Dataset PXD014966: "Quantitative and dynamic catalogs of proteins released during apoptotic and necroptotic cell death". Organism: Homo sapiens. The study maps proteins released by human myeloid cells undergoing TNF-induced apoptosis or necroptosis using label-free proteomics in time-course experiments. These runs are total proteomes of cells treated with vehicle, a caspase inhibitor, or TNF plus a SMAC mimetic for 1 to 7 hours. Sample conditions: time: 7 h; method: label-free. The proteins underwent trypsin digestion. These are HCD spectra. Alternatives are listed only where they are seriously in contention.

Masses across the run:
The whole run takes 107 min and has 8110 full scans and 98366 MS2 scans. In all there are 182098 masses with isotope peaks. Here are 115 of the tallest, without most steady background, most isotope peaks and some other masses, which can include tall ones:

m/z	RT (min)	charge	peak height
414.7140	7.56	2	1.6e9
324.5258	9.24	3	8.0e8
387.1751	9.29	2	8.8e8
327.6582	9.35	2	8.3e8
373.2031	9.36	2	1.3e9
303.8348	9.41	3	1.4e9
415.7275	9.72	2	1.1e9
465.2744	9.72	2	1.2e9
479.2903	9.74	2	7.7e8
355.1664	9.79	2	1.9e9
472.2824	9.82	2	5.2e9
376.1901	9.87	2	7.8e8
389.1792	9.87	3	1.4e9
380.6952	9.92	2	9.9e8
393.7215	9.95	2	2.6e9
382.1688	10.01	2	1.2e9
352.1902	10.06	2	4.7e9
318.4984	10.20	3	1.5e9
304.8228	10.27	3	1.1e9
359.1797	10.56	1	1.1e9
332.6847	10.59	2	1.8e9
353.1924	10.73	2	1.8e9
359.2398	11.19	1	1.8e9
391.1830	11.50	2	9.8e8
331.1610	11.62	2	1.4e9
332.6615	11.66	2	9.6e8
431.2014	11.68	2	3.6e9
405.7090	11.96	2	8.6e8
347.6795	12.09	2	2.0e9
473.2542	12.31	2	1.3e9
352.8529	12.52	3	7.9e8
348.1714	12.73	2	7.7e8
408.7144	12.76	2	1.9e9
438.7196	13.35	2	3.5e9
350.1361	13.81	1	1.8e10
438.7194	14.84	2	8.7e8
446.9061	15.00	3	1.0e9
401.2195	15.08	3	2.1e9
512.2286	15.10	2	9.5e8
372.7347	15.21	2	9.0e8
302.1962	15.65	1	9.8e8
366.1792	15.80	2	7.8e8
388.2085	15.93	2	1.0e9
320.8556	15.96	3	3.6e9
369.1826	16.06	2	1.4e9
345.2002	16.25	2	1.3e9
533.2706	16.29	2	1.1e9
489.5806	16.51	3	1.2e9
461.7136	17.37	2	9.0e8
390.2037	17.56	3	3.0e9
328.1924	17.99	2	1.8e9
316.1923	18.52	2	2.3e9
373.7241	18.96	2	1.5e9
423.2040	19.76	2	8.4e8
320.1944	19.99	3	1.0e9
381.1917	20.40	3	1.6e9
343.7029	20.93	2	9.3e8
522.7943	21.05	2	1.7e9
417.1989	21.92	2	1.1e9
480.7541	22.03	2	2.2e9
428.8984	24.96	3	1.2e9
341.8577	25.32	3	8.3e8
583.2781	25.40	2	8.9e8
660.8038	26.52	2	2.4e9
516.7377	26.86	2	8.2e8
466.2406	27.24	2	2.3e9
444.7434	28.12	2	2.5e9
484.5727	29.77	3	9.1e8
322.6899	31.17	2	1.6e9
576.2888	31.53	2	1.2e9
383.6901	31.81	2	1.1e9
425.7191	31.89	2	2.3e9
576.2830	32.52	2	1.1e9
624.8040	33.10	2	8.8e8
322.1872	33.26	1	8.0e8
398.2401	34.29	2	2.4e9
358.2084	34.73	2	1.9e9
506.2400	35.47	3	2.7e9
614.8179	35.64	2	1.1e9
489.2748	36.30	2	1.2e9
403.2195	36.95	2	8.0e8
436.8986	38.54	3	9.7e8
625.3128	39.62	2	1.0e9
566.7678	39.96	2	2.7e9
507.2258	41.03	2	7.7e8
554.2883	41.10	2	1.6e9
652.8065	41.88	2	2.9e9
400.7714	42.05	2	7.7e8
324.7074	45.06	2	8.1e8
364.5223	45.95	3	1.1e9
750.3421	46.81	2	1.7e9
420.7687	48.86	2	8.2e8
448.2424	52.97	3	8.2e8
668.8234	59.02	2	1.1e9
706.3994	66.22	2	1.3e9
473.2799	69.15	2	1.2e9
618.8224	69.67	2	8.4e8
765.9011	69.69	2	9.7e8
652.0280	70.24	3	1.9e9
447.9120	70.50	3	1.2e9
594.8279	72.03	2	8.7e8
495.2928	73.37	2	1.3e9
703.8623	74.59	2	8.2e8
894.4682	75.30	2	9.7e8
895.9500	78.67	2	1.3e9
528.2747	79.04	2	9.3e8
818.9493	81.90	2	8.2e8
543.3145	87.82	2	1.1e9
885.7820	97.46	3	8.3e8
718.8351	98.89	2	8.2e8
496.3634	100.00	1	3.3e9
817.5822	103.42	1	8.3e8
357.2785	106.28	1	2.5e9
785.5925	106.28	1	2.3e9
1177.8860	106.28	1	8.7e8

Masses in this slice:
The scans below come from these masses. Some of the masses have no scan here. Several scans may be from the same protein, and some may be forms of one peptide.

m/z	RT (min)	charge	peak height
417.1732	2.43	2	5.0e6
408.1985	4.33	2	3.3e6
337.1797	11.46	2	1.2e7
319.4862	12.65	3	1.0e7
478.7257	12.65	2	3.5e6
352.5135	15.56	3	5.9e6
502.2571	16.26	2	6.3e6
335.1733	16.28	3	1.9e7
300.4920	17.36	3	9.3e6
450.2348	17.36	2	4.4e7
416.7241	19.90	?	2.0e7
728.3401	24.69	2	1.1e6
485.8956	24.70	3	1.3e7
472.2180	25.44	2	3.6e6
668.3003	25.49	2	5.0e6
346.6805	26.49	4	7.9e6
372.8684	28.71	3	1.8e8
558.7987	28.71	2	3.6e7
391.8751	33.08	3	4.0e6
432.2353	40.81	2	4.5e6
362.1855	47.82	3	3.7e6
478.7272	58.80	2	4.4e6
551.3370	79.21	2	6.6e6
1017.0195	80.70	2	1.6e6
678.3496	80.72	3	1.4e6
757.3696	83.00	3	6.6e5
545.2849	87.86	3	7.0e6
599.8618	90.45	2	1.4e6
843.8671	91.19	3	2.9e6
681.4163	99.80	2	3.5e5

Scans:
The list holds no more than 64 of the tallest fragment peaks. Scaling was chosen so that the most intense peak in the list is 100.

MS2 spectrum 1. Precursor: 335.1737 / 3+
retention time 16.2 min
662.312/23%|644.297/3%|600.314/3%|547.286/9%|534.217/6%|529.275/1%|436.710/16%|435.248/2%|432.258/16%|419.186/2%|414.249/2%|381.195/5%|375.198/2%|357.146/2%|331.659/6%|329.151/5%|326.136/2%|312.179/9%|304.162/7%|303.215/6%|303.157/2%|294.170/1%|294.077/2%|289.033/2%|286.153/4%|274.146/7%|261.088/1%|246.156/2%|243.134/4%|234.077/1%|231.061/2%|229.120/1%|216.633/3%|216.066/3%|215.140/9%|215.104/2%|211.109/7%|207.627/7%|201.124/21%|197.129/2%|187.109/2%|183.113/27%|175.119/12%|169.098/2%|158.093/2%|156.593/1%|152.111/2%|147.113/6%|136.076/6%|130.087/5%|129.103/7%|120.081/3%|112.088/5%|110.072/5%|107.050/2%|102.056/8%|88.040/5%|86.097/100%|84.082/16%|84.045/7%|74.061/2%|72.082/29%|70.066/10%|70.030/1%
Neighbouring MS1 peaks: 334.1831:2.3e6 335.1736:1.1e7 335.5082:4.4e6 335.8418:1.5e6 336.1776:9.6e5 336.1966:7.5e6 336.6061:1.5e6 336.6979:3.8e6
Matches: {"IEVDDERK": 0.99}
Protein: Small ribosomal subunit protein eS6 (RPS6, P62753)
Marked peaks:
86.097  imm. L/I
72.082  imm. V
662.312  y5
201.124  internal-EV-CO
436.710  y7-H2O^2
432.258  y3
84.082  imm. K-NH3
547.286  y4
215.140  a2
102.056  imm. E
84.045  imm. E-H2O
211.109  internal-EV-H2O
207.627  y3-H2O^2
129.103  y1-H2O
274.146  y4^2
331.659  y5^2
303.215  y2
147.113  y1
130.087  y1-NH3
381.195  y6^2
88.040  imm. D
112.088  imm. R-NH3
243.134  b2
286.153  internal-ER
644.297  y5-H2O
216.633  y3^2
414.249  y3-H2O
74.061  y1^2
187.109  internal-VD-CO
215.104  internal-VD
231.061  internal-DD
152.111  y2^2
229.120  internal-EV
529.275  y4-H2O

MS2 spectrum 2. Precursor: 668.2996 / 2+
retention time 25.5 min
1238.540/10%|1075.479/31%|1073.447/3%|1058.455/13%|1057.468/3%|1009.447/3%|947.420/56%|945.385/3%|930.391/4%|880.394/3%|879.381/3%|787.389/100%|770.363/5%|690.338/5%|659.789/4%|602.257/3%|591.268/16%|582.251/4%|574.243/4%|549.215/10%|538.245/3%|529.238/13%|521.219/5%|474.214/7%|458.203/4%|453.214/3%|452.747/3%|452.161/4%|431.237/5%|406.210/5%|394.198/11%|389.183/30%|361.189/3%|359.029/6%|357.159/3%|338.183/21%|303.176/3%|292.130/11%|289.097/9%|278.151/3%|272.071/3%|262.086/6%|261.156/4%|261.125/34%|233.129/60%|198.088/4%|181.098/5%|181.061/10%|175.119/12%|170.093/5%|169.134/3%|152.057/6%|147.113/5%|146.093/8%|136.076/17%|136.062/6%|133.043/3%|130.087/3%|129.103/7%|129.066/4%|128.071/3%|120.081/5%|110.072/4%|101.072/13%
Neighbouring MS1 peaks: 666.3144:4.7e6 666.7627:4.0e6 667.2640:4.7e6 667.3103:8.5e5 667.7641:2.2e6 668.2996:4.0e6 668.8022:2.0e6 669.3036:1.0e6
Matches: {"PYQC(+57.02)PVC(+57.02)QQR": 0.99}
Protein: Myc-associated zinc finger protein (MAZ, P56270)
Marked peaks:
787.389  y6
233.129  a2
947.420  y7
261.125  b2
1075.479  y8
389.183  b3
136.076  imm. Y
591.268  y4
101.072  imm. Q
1058.455  y8-NH3
175.119  y1
394.198  y6^2
292.130  internal-YQ
1238.540  y9
549.215  b4
289.097  internal-QC(+57.02)
474.214  y7^2
770.363  y6-NH3
521.219  a4
431.237  y3
690.338  y5
659.789  parent-NH3^2
452.161  internal-YQC(+57.02)
930.391  y7-NH3
574.243  y4-NH3
361.189  a3
357.159  internal-C(+57.02)PV
303.176  y2
538.245  y8^2
133.043  imm. C(cam)

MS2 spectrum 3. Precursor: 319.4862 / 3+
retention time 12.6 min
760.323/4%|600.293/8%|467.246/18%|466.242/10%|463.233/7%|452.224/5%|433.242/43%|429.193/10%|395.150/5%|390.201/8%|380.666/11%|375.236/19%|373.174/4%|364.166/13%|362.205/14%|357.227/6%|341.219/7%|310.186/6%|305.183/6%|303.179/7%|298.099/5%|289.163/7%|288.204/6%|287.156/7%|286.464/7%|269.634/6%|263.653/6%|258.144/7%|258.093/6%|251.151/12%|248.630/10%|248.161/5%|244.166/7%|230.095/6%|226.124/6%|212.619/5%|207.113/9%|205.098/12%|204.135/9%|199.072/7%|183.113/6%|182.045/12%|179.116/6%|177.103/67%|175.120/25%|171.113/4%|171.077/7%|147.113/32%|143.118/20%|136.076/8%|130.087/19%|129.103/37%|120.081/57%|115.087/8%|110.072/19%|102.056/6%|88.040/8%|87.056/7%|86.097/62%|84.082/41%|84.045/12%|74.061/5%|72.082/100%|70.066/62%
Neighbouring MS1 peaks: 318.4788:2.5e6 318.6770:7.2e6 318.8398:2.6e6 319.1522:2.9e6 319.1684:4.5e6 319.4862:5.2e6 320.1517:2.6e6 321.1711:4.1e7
Matches: {"VPC(+57.02)HVC(+57.02)GK": 0.99}
Protein: Myc-associated zinc finger protein (MAZ, P56270)
Marked peaks:
72.082  imm. V
70.066  imm. P
84.082  imm. K-NH3
129.103  y1-H2O
147.113  y1
110.072  imm. H
130.087  y1-NH3
364.166  y3
380.666  y6^2
429.193  y7^2
204.135  y2
600.293  y5
463.233  y4
286.464  y7^3
179.116  b2-H2O
395.150  internal-PC(+57.02)H
74.061  y1^2
760.323  y6

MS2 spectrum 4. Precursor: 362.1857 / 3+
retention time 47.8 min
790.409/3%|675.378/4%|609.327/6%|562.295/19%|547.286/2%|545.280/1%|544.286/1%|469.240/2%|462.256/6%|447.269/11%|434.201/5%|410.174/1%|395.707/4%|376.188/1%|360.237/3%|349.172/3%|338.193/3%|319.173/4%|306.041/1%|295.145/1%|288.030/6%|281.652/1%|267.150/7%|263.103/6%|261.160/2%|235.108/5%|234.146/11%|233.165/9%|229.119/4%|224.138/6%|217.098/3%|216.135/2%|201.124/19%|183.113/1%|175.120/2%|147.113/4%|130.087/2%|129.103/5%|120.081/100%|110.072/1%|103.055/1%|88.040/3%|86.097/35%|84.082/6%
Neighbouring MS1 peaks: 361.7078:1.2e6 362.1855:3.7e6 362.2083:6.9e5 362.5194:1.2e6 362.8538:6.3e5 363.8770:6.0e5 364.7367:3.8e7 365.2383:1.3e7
Matches: {"FFDIDSGRK": 0.99}
Protein: Plasma membrane calcium-transporting ATPase 4 (ATP2B4, P23634)
Marked peaks:
120.081  imm. F
86.097  imm. L/I
201.124  internal-DI-CO
562.295  y5
447.269  y4
267.150  a2
263.103  internal-FD
84.082  imm. K-NH3
224.138  y4^2
235.108  internal-FD-CO
129.103  y1-H2O
675.378  y6
395.707  y7^2
229.119  internal-DI
147.113  y1
790.409  y7
338.193  y6^2
360.237  y3
88.040  imm. D
469.240  y8^2
130.087  y1-NH3
410.174  b3
376.188  internal-FDI
281.652  y5^2
544.286  y5-H2O
295.145  b2

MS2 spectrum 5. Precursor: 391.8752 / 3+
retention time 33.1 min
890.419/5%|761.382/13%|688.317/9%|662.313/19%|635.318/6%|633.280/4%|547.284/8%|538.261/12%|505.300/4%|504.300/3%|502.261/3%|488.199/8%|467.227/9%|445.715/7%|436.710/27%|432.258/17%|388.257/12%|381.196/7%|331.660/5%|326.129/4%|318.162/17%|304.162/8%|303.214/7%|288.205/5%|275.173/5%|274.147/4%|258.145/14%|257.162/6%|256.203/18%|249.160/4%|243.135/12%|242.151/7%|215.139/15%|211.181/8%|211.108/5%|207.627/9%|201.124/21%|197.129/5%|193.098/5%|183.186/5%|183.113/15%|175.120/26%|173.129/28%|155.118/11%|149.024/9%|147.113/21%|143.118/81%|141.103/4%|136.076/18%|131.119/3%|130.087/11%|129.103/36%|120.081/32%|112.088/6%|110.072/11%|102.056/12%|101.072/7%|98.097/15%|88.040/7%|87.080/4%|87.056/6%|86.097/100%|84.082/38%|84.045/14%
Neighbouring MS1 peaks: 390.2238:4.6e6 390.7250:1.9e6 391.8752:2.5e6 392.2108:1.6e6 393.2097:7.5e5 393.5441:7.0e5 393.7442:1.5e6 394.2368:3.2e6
Against scan 1, the neutral mass is about 170.10 Da heavier. The peaks in common include scan 1's y1, y2, y3, y4, y4^2, y5, y5^2 and y6^2.
Matches: {"(+57.02)-LIEVDDERK": 0.90}
Protein: Small ribosomal subunit protein eS6 (RPS6, P62753)
Marked peaks:
86.097  imm. L/I
143.118  a1
84.082  imm. K-NH3
129.103  y1-H2O
436.710  y7-H2O^2
147.113  y1
662.313  y5
256.203  a2
432.258  y3
215.139  internal-IE-CO
84.045  imm. E-H2O
761.382  y6
102.056  imm. E
243.135  internal-IE
130.087  y1-NH3
207.627  y3-H2O^2
547.284  y4
88.040  imm. D
445.715  y7^2
381.196  y6^2
303.214  y2
112.088  imm. R-NH3
890.419  y7
331.660  y5^2
274.147  y4^2
502.261  y8^2

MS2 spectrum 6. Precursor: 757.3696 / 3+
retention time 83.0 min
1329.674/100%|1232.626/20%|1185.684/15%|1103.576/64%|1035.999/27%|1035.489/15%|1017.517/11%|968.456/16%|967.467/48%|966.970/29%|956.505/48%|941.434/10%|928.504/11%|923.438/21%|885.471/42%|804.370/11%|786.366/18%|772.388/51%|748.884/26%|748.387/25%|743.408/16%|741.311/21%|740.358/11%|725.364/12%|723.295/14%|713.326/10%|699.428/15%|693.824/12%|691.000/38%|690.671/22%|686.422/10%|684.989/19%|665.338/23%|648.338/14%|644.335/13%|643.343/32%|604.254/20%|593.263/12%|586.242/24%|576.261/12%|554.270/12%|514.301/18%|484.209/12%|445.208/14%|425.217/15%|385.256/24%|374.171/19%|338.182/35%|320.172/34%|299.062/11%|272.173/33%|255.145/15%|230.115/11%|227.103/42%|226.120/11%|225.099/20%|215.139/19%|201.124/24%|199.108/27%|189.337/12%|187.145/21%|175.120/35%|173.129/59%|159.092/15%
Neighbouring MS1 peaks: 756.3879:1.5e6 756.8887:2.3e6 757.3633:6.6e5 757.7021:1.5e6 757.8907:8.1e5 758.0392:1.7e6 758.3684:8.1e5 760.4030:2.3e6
Matches: {"SIHSFMTHPEFAIEEELPR": 0.99}
Protein: Plasma membrane calcium-transporting ATPase 4 (ATP2B4, P23634)
Marked peaks:
1329.674  y11
1103.576  y9
173.129  a2
772.388  y6
967.467  y16^2 isotope
956.505  y8
885.471  y7
227.103  internal-PE
338.182  b3
175.120  y1
320.172  b3-H2O
272.173  y2
643.343  y5
966.970  y16^2
1035.999  y17^2 isotope
199.108  internal-PE-CO
385.256  y3
201.124  b2
665.338  y11^2
923.438  y15^2
225.099  internal-HS
1232.626  y10
374.171  internal-PEF
514.301  y4
786.366  b7-H2O
255.145  y2-NH3
1035.489  y17^2
425.217  b4
445.208  internal-PEFA
554.270  b5-H2O
725.364  y12-NH3^2
804.370  b7
941.434  b8

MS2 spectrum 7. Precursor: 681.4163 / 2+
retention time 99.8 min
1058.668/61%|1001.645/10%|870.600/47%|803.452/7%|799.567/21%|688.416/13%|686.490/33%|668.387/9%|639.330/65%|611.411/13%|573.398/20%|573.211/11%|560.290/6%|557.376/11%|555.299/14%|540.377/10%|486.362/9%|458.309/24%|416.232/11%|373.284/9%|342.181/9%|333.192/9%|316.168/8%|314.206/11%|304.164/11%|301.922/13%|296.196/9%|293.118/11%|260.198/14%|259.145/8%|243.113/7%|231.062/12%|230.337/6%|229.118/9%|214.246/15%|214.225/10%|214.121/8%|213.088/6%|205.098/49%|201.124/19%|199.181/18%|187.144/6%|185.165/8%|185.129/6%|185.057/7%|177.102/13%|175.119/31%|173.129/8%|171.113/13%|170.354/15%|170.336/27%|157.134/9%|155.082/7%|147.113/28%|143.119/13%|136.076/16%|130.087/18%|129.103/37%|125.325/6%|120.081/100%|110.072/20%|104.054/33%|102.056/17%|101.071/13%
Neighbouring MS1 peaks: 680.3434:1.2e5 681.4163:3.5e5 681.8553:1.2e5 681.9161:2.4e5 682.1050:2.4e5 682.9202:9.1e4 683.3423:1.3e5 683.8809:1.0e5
Matches: {"FGVGMAILSLLLK": 0.99}
Protein: Type-1 angiotensin II receptor-associated protein (AGTRAP, Q6RW13)
Marked peaks:
120.081  imm. F
1058.668  y10
205.098  b2
870.600  y8
129.103  y1-H2O
104.054  imm. M
147.113  y1
799.567  y7
573.398  y5
201.124  internal-LS
130.087  y1-NH3
260.198  y2
177.102  a2
304.164  b3
314.206  internal-ILS
1001.645  y9
296.196  internal-ILS-H2O
486.362  y4
373.284  y3
157.134  internal-AI-CO
173.129  internal-LS-CO
214.121  internal-GVG
316.168  internal-MAI
185.129  internal-AI

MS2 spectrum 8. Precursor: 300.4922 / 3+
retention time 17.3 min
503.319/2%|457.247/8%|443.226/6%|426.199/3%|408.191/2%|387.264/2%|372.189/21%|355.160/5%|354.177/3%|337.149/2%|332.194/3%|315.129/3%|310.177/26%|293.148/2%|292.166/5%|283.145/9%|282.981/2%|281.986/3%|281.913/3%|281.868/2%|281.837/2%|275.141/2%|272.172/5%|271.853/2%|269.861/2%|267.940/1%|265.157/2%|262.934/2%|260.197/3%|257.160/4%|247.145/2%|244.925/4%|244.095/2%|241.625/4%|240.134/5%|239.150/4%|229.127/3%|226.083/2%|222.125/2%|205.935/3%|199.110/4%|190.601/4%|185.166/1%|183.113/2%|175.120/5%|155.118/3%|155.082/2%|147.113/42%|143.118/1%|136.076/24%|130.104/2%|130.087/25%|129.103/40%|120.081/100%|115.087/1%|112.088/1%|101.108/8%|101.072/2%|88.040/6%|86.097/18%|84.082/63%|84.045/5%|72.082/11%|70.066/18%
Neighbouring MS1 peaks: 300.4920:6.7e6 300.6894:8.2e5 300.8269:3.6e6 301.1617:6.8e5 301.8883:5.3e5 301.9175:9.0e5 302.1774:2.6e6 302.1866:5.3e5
Matches: {"KQDAFYK": 0.99}
Protein: MICOS complex subunit MIC19 (CHCHD3, Q9NX63)
Marked peaks:
120.081  imm. F
84.082  imm. K-NH3
147.113  y1
129.103  y1-H2O
310.177  y2
130.087  y1-NH3
136.076  imm. Y
372.189  b3
101.108  a1
457.247  y3
443.226  b4
88.040  imm. D
84.045  imm. Q-NH3
355.160  b3-NH3
292.166  y2-H2O
240.134  b2-NH3
257.160  b2
239.150  b2-H2O
354.177  b3-H2O
426.199  b4-NH3
229.127  y3^2
315.129  internal-QDA
130.104  y1-H2O isotope
244.095  internal-QD
293.148  y2-NH3
101.072  imm. Q

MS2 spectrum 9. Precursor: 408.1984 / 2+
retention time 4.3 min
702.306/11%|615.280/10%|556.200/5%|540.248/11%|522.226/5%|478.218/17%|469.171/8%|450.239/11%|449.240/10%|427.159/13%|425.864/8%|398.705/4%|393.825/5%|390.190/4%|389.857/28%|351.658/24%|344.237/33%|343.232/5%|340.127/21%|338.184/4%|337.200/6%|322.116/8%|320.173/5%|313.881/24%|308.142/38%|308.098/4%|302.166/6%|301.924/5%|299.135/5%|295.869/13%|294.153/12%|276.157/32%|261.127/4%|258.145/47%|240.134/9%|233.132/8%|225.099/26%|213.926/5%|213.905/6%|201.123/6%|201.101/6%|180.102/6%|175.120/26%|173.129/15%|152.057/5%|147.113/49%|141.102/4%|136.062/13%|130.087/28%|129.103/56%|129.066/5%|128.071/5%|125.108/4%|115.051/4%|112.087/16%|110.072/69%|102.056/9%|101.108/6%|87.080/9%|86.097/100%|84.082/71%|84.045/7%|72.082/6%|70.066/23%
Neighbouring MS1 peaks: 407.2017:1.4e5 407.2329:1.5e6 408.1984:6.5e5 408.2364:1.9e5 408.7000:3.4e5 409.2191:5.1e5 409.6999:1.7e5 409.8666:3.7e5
Matches: {"LSHSDEK": 0.95}
Protein: Myc-associated zinc finger protein (MAZ, P56270) (or a close relative)
Marked peaks:
86.097  imm. L/I
84.082  imm. K-NH3
110.072  imm. H
129.103  y1-H2O
147.113  y1
258.145  y2-H2O
308.142  y5^2
276.157  y2
130.087  y1-NH3
225.099  internal-SH
351.658  y6^2
340.127  internal-HSD
478.218  y4
173.129  a2
427.159  internal-SHSD
702.306  y6
540.248  b5
615.280  y5
102.056  imm. E
469.171  internal-HSDE
322.116  internal-HSD-H2O
84.045  imm. E-H2O
201.123  b2
101.108  imm. K
320.173  b3-H2O
299.135  y5-H2O^2
338.184  b3

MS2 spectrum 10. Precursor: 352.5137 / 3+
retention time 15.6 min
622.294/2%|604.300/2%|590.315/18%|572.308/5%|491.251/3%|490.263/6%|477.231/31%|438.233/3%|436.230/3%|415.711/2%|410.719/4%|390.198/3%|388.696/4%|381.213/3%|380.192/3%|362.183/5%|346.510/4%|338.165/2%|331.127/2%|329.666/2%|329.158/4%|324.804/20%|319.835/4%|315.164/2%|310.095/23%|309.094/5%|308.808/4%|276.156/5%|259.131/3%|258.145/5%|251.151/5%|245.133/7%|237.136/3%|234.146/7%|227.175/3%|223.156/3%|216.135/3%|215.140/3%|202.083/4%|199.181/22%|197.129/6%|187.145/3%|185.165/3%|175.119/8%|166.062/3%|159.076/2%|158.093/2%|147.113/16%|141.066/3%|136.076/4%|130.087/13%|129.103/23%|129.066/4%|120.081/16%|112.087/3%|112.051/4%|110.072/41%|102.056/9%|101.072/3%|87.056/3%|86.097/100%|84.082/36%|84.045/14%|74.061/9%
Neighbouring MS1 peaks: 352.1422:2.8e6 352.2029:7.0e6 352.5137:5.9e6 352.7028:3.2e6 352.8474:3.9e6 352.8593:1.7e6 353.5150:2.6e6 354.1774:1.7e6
Matches: {"HLEHTGFSK": 0.99}
Protein: Iron-responsive element-binding protein 2 (IREB2, P48200)
Marked peaks:
86.097  imm. L/I
110.072  imm. H
84.082  imm. K-NH3
129.103  y1-H2O
147.113  y1
120.081  imm. F
84.045  imm. E-H2O
130.087  y1-NH3
102.056  imm. E
74.061  y1^2
234.146  y2
251.151  b2
362.183  b3-H2O
329.158  b6-H2O^2
346.510  parent-H2O^3
259.131  b4^2
223.156  a2
438.233  y4
216.135  y2-H2O
141.066  internal-TG-H2O
381.213  y3
380.192  b3
329.666  y6-H2O^2
338.165  b6^2
159.076  internal-TG

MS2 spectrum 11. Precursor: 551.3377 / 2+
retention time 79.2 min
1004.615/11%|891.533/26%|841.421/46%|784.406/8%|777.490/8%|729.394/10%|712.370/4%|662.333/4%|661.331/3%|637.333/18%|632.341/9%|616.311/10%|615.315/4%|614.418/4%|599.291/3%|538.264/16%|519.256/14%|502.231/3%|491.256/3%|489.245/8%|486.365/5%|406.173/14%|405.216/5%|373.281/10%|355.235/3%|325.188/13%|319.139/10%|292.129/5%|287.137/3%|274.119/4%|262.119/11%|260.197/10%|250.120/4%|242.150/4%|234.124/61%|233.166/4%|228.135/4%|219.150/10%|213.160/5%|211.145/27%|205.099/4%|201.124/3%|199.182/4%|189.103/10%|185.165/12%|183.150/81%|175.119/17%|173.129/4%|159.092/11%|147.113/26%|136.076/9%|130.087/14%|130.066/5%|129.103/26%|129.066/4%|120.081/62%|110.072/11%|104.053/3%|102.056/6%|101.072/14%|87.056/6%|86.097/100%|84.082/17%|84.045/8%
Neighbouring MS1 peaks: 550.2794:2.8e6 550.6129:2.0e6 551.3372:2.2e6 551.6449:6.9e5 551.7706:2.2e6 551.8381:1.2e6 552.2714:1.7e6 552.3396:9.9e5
Matches: {"PLNYQILLK": 0.99}
Protein: HEAT repeat-containing protein 1 (HEATR1, Q9H583)
Marked peaks:
86.097  imm. L/I
183.150  a2
211.145  b2
129.103  y1-H2O
147.113  y1
891.533  y7
84.082  imm. K-NH3
101.072  imm. Q
130.087  y1-NH3
406.173  internal-NYQ
519.256  internal-LNYQ
325.188  b3
1004.615  y8
616.311  b5
260.197  y2
729.394  b6
373.281  y3
136.076  imm. Y
84.045  imm. Q-NH3
777.490  y6
87.056  imm. N
292.129  internal-YQ
486.365  y4
405.216  internal-YQI
242.150  internal-QI
228.135  internal-LN
712.370  b6-NH3
355.235  internal-QIL

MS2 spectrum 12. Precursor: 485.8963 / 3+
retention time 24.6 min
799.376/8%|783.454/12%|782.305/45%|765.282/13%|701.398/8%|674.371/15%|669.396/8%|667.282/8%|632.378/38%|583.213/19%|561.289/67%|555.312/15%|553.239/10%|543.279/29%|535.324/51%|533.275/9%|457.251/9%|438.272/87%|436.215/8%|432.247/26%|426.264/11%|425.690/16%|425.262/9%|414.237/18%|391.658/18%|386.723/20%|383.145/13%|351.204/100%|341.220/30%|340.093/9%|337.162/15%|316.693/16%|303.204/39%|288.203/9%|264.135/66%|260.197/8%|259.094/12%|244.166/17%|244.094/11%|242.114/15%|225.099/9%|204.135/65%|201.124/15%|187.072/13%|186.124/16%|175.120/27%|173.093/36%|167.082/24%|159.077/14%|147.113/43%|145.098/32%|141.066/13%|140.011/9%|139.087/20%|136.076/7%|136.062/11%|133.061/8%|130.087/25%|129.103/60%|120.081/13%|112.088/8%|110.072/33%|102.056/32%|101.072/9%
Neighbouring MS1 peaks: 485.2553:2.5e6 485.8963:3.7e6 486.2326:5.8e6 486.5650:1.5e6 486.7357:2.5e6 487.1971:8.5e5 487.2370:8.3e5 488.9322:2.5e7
Matches: {"AQHSENDLEEVGK": 0.99}
Protein: HEAT repeat-containing protein 1 (HEATR1, Q9H583)
Marked peaks:
561.289  y5
204.135  y2
129.103  y1-H2O
782.305  b7
147.113  y1
303.204  y3
110.072  imm. H
102.056  imm. E
543.279  y5-H2O
432.247  y4
130.087  y1-NH3
414.237  y4-H2O
391.658  b7^2
186.124  y2-H2O
337.162  b3
674.371  y6
383.145  b7-NH3^2
765.282  b7-NH3
553.239  b5
101.072  imm. Q
667.282  b6

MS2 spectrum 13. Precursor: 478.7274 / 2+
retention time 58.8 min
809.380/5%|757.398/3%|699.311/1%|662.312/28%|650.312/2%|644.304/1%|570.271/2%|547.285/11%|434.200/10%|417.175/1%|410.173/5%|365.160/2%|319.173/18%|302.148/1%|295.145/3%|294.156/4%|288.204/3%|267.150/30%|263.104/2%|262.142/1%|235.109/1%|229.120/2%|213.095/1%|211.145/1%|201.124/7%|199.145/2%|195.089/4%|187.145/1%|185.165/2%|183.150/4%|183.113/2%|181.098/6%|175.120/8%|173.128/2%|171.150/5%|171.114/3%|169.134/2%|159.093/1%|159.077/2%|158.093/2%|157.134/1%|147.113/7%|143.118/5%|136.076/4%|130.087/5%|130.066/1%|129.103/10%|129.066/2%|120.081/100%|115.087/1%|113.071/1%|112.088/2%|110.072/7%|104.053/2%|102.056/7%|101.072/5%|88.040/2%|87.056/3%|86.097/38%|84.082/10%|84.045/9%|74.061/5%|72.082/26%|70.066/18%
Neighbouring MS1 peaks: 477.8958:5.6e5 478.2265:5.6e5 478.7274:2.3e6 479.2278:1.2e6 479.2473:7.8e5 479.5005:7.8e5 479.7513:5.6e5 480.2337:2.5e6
Relative to scan 4, the neutral mass is about 128.10 Da lighter. The peaks in common include that scan's b2 and b3. Shifted by that mass: scan 4's y4 to 319.173 (y3 here), y5 to 434.200 (y4 here), y6 to 547.285 (y5 here), y7 to 662.312 (y6 here).
Matches: {"FFDIDSGR": 0.99}
Protein: Plasma membrane calcium-transporting ATPase 4 (ATP2B4, P23634) (or a close relative)
Marked peaks:
120.081  imm. F
86.097  imm. L/I
267.150  a2
662.312  y6
319.173  y3
547.285  y5
434.200  y4
175.120  y1
201.124  internal-DI-CO
410.173  b3
809.380  y7
295.145  b2
158.093  y1-NH3
229.120  internal-DI
112.088  imm. R-NH3
88.040  imm. D
263.104  internal-FD
302.148  y3-NH3
417.175  y4-NH3
235.109  internal-FD-CO
644.304  y6-H2O

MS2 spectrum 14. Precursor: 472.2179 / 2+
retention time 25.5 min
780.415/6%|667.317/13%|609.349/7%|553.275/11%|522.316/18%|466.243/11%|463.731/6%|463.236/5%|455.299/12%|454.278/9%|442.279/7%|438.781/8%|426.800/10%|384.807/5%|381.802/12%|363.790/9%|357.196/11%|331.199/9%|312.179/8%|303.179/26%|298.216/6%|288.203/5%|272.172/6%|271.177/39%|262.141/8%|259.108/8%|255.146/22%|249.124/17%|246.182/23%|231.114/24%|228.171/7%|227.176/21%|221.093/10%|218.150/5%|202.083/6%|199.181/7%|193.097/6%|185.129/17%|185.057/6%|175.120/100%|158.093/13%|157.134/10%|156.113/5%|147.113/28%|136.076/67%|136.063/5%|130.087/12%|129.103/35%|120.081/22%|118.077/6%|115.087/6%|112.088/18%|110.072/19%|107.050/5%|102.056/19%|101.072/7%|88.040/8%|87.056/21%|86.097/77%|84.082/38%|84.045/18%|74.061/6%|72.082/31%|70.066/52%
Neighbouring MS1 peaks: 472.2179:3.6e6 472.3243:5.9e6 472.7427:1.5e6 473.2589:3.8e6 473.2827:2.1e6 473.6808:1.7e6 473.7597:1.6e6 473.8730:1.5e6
Matches: {"EFNSYGAR": 0.98}
Protein: Iron-responsive element-binding protein 2 (IREB2, P48200)
Marked peaks:
175.120  y1
136.076  imm. Y
303.179  y3
120.081  imm. F
87.056  imm. N
102.056  a1
84.045  imm. E-H2O
112.088  imm. R-NH3
249.124  a2
158.093  y1-NH3
667.317  y6
553.275  y5
466.243  y4
259.108  b2-H2O

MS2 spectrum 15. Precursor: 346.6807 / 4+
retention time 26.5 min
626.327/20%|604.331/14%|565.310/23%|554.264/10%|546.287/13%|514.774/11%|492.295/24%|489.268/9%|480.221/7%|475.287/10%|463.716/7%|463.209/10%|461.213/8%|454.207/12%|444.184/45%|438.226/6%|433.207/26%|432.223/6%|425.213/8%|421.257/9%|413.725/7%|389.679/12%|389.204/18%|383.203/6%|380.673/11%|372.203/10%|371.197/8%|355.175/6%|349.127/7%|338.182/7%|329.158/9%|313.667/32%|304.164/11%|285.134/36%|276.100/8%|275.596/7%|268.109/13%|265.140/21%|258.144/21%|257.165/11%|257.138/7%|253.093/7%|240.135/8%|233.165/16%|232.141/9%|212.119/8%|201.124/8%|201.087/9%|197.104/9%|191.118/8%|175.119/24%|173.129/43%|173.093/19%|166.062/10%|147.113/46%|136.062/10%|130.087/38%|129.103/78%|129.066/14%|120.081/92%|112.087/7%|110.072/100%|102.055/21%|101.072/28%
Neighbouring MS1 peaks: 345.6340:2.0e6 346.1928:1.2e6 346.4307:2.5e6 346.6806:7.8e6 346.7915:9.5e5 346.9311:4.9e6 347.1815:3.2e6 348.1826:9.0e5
Matches: {"AFHSSLHESIQK": 0.99}
Protein: Plasma membrane calcium-transporting ATPase 4 (ATP2B4, P23634)
Marked peaks:
110.072  imm. H
120.081  imm. F
129.103  y1-H2O
147.113  y1
130.087  y1-NH3
101.072  imm. Q
102.055  imm. E
258.144  y2-NH3
389.204  y10^3
604.331  y5
514.774  y9^2
475.287  y4
425.213  internal-HSSL
371.197  y6^2
191.118  a2
338.182  internal-SLH
438.226  y11^3

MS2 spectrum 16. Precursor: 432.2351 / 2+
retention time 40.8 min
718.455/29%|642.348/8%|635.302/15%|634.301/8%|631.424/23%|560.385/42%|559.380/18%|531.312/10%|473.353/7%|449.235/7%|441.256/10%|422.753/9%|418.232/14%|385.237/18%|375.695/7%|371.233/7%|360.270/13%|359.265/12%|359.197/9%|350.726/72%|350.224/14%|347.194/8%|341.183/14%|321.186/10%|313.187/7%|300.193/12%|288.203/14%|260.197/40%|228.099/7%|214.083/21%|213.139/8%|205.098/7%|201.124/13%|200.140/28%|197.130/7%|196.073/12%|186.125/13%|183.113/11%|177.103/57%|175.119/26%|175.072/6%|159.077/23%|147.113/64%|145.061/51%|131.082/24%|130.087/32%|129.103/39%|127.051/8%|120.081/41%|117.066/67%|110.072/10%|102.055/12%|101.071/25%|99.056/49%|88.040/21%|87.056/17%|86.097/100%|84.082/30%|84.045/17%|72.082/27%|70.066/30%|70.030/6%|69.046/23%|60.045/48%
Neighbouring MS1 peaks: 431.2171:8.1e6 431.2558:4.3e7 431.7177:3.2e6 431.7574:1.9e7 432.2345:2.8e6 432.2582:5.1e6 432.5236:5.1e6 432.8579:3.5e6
Matches: {"GFQIAAEK": 0.98}
Protein: Iron-responsive element-binding protein 2 (IREB2, P48200)
Marked peaks:
86.097  imm. L/I
147.113  y1
177.103  a2
120.081  imm. F
129.103  y1-H2O
130.087  y1-NH3
84.082  imm. K-NH3
101.071  imm. Q
84.045  imm. E-H2O
418.232  y4
102.055  imm. E
531.312  y5
321.186  y6-H2O^2
642.348  y6-NH3
347.194  y3
205.098  b2
313.187  internal-QIA

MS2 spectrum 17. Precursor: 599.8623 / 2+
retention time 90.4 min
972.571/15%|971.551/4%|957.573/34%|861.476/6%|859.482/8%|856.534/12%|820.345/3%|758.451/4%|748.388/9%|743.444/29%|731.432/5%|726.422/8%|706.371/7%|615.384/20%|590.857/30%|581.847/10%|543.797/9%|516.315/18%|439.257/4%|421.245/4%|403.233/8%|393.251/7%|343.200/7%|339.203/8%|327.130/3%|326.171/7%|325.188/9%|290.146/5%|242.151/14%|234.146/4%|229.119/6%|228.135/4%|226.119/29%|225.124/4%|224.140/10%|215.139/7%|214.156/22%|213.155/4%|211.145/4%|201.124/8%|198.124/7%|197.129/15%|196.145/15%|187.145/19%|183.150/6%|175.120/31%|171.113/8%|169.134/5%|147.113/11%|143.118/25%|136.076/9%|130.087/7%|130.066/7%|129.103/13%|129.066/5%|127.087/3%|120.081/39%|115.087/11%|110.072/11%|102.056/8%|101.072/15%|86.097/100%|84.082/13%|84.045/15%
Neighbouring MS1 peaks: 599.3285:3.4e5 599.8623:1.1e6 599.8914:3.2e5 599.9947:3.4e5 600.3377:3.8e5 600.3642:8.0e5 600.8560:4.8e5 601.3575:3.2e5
Matches: {"QLTIQVLLDR": 0.99}
Protein: Vacuolar protein sorting-associated protein 16 homolog (VPS16, Q9H269)
Marked peaks:
86.097  imm. L/I
957.573  y8
175.120  y1
590.857  parent-H2O^2
743.444  y6
214.156  a2
615.384  y5
187.145  internal-LT-CO
516.315  y4
197.129  internal-LT-H2O
84.045  imm. Q-NH3
101.072  a1
242.151  b2
856.534  y7
224.140  b2-H2O
325.188  b3-H2O
201.124  internal-LD-CO
726.422  y6-NH3
403.233  y3
326.171  b3-NH3
343.200  b3
215.139  internal-LT
229.119  internal-LD
290.146  y2
439.257  b4-NH3
228.135  internal-QV
225.124  b2-NH3

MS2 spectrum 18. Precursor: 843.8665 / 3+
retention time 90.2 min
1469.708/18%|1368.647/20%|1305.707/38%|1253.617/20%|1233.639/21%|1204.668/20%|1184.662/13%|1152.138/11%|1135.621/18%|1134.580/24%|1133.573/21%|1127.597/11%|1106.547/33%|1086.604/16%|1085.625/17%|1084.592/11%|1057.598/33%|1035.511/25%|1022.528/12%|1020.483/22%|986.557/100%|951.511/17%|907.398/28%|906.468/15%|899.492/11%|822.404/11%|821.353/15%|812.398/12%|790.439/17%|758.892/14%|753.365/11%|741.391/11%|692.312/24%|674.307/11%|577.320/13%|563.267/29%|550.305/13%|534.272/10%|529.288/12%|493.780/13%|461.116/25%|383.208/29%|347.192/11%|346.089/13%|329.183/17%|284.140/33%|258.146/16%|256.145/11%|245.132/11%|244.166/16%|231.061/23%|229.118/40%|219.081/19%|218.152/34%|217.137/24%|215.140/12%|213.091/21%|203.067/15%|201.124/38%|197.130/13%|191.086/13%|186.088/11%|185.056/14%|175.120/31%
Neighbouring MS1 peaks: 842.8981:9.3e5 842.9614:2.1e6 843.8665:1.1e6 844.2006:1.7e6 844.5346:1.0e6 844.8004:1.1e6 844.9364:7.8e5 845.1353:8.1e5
Matches: unidentified

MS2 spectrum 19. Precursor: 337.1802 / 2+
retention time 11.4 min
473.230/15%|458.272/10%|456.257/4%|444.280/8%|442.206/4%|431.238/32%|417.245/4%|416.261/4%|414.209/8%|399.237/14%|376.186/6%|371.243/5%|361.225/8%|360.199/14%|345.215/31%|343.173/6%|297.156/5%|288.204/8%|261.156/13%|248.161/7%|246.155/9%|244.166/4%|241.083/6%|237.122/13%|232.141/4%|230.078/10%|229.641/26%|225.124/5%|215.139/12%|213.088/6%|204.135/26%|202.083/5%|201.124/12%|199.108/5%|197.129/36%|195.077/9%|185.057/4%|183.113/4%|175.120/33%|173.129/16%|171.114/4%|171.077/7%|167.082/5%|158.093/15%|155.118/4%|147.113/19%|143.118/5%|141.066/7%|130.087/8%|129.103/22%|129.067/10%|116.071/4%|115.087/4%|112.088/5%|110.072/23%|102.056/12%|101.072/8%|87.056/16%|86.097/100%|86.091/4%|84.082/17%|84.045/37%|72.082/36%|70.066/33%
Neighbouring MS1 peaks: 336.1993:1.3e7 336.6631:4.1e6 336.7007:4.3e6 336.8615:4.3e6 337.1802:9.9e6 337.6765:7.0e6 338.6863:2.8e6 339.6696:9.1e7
Matches: {"LSPDGGK": 0.98}
Protein: HEAT repeat-containing protein 1 (HEATR1, Q9H583) (or a close relative)
Marked peaks:
86.097  imm. L/I
70.066  imm. P
204.135  y2
129.103  y1-H2O
147.113  y1
84.082  imm. K-NH3
173.129  a2
261.156  y3
237.122  y5^2
201.124  b2
230.078  internal-DGG
130.087  y1-NH3
376.186  y4
183.113  b2-H2O

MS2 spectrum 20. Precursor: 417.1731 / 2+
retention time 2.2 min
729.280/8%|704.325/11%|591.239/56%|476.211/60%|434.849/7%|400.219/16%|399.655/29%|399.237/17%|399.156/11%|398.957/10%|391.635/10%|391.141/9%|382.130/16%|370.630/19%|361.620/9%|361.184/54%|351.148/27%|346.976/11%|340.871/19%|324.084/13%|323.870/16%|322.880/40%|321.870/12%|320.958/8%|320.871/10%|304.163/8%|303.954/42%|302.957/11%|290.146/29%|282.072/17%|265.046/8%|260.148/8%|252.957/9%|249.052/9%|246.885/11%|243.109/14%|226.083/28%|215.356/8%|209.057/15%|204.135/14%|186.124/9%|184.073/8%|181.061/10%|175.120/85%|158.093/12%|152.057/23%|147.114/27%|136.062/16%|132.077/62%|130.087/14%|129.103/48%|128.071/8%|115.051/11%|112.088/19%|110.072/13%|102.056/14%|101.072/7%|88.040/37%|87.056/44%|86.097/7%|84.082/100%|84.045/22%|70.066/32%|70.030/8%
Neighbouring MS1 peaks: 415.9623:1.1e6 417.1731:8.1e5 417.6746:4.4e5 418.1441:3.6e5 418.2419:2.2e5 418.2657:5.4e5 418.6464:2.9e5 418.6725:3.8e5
Matches: {"NQDDADR": 0.99}
Protein: DnaJ homolog subfamily C member 8 (DNAJC8, O75937)
Marked peaks:
175.120  y1
476.211  y4
591.239  y5
361.184  y3
87.056  a1
88.040  imm. D
290.146  y2
226.083  b2-NH3
351.148  y6-H2O^2
84.045  imm. Q-NH3
112.088  imm. R-NH3
243.109  b2
158.093  y1-NH3
101.072  imm. Q

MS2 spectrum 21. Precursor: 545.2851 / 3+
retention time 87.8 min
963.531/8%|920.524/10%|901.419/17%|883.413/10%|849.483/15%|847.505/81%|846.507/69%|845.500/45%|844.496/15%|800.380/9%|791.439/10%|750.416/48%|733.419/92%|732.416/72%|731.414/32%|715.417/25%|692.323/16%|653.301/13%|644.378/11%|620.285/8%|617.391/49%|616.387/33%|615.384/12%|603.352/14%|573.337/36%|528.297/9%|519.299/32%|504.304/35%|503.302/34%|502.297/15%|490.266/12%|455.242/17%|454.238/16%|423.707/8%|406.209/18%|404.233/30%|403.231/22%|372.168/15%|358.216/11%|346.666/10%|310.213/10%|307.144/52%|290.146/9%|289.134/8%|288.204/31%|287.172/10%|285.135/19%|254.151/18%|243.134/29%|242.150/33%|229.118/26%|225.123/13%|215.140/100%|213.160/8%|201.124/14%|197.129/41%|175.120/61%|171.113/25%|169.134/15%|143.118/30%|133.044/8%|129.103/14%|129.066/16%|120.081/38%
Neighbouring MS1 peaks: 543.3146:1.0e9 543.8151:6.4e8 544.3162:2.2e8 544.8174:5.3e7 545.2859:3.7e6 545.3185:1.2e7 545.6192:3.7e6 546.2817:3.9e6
Matches: {"EGISFHFTPVLVC(+57.02)K": 0.85, "EIGSFHFTPVLVC(+57.02)K": 0.05}
Protein: ADP-dependent glucokinase (ADPGK, Q9BRR6)
Marked peaks for the leading candidate:
307.144  y2
120.081  imm. F
519.299  y4
715.417  y6
406.209  y3
901.419  b8-H2O
129.103  y1-H2O
653.301  b6-H2O
358.216  y6^2
800.380  b7-H2O
289.134  y2-H2O
963.531  y8
133.044  imm. C(cam)
Likely also present: GLAVFISDIR/2 at m/z 545.82, with b2 171.113, y1 175.120, b3 242.150, y2 288.204, y3 403.231, y4 490.266, y6 750.416, y7 849.483, y8 920.524

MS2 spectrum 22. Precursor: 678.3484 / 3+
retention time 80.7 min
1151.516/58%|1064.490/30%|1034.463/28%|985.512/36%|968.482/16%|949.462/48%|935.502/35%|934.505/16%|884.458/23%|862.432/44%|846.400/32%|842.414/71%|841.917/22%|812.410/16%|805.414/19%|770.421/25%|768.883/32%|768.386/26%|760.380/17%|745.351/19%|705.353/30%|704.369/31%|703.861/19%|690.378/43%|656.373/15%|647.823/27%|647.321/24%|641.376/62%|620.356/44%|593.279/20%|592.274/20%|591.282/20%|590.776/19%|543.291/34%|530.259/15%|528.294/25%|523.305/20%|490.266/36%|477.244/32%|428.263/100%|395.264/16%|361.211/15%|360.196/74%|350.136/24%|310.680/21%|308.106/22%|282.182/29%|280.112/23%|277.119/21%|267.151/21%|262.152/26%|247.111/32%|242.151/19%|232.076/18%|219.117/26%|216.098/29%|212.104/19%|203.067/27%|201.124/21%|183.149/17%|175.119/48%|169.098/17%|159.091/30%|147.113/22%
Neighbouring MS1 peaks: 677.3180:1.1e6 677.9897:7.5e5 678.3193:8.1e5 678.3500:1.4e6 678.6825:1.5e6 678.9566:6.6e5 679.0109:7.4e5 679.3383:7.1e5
Matches: {"M(+15.99)VIPALIQSDSGDSIEVSR": 0.99}
Protein: HEAT repeat-containing protein 1 (HEATR1, Q9H583)
Marked peaks:
360.196  b3
641.376  b6
1151.516  y11
175.119  y1
949.462  y9
862.432  y8
690.378  y6
490.266  y4
247.111  b2
1064.490  y10
282.182  internal-IPA
262.152  y2
219.117  a2
528.294  b5
805.414  y7
934.505  y18-H2O^2
395.264  internal-IPAL
Likely also present: SDFFELLSNHHLDSQSR/3 at m/z 677.99, with b2 203.067, b3 350.136, y4 477.244, y5 592.274, y6 705.353, y7 842.414

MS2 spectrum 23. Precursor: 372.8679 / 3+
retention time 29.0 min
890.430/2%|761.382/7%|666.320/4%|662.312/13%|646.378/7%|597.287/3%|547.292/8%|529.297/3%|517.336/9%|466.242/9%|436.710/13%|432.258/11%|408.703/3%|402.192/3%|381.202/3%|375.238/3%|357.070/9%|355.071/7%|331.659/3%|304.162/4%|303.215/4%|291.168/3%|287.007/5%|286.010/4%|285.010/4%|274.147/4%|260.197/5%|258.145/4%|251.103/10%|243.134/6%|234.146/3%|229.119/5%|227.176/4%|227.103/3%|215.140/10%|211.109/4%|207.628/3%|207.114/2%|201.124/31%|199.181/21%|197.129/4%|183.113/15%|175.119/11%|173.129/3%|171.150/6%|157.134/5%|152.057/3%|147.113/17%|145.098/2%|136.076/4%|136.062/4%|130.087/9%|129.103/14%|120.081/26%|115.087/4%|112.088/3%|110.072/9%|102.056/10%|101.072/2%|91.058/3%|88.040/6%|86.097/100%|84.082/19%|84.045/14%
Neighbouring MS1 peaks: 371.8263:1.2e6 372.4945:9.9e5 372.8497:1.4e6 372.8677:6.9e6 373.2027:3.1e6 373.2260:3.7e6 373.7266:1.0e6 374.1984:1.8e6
Relative to scan 5, the neutral mass is about 57.02 Da lighter. Shared peaks include scan 5's y2, y3, y4, y4^2, y5, y5^2, y6 and y7.
Matches: {"LIEVDDERK": 0.99}
Protein: Small ribosomal subunit protein eS6 (RPS6, P62753)
Marked peaks:
86.097  imm. L/I
199.181  a2
84.082  imm. K-NH3
147.113  y1
129.103  y1-H2O
84.045  imm. E-H2O
436.710  y7-H2O^2
662.312  y5
432.258  y3
102.056  imm. E
130.087  y1-NH3
547.292  y4
761.382  y6
88.040  imm. D
227.176  b2
303.215  y2
274.147  y4^2
331.659  y5^2
112.088  imm. R-NH3
207.628  y3-H2O^2
890.430  y7

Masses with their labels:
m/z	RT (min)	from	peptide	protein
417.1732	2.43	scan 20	NQDDADR	DNAJC8
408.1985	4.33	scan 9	LSHSDEK	MAZ (or a close relative)
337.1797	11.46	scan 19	LSPDGGK	HEATR1 (or a close relative)
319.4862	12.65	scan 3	VPC(+57.02)HVC(+57.02)GK	MAZ
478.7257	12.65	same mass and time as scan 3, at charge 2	VPC(+57.02)HVC(+57.02)GK	MAZ
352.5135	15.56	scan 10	HLEHTGFSK	IREB2
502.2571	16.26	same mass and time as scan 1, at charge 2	IEVDDERK	RPS6
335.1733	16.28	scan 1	IEVDDERK	RPS6
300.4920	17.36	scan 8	KQDAFYK	CHCHD3
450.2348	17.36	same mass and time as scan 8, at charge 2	KQDAFYK	CHCHD3
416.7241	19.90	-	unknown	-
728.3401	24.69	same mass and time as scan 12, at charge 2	AQHSENDLEEVGK	HEATR1
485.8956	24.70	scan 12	AQHSENDLEEVGK	HEATR1
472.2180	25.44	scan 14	EFNSYGAR	IREB2
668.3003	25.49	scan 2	PYQC(+57.02)PVC(+57.02)QQR	MAZ
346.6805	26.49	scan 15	AFHSSLHESIQK	ATP2B4
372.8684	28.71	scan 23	LIEVDDERK	RPS6
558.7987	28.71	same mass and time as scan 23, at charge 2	LIEVDDERK	RPS6
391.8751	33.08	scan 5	(+57.02)-LIEVDDERK	RPS6
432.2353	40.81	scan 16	GFQIAAEK	IREB2
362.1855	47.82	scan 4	FFDIDSGRK	ATP2B4
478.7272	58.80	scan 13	FFDIDSGR	ATP2B4 (or a close relative)
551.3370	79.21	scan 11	PLNYQILLK	HEATR1
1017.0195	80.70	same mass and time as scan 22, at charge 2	M(+15.99)VIPALIQSDSGDSIEVSR	HEATR1
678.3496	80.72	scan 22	M(+15.99)VIPALIQSDSGDSIEVSR	HEATR1
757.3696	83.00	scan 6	SIHSFMTHPEFAIEEELPR	ATP2B4
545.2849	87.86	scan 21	EGISFHFTPVLVC(+57.02)K	ADPGK
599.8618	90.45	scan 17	QLTIQVLLDR	VPS16
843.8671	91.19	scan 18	unknown	-
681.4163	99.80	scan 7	FGVGMAILSLLLK	AGTRAP

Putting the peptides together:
- Scans 1, 5 and 23: 2 peptides of Small ribosomal subunit protein eS6 (RPS6, P62753). These scans cover residues 15-23 of its 249 residues.
- Scans 2, 3 and 9: 3 peptides of Myc-associated zinc finger protein (MAZ, P56270). These scans cover residues 299-315 and 392-399 of its 477 residues. 1 of the peptides could also come from a close relative.
- Scans 4, 6, 13 and 15: 4 peptides of Plasma membrane calcium-transporting ATPase 4 (ATP2B4, P23634). These scans cover residues 941-949, 1145-1156 and 1162-1180 of its 1241 residues. 1 of the peptides could also come from a close relative.
- Scans 10, 14 and 16: 3 peptides of Iron-responsive element-binding protein 2 (IREB2, P48200). These scans cover residues 394-402, 476-483 and 780-787 of its 963 residues.
- Scans 11, 12, 19 and 22: 4 peptides of HEAT repeat-containing protein 1 (HEATR1, Q9H583). These scans cover residues 1266-1272, 1352-1370, 1879-1891 and 2064-2072 of its 2144 residues. 1 of the peptides could also come from a close relative.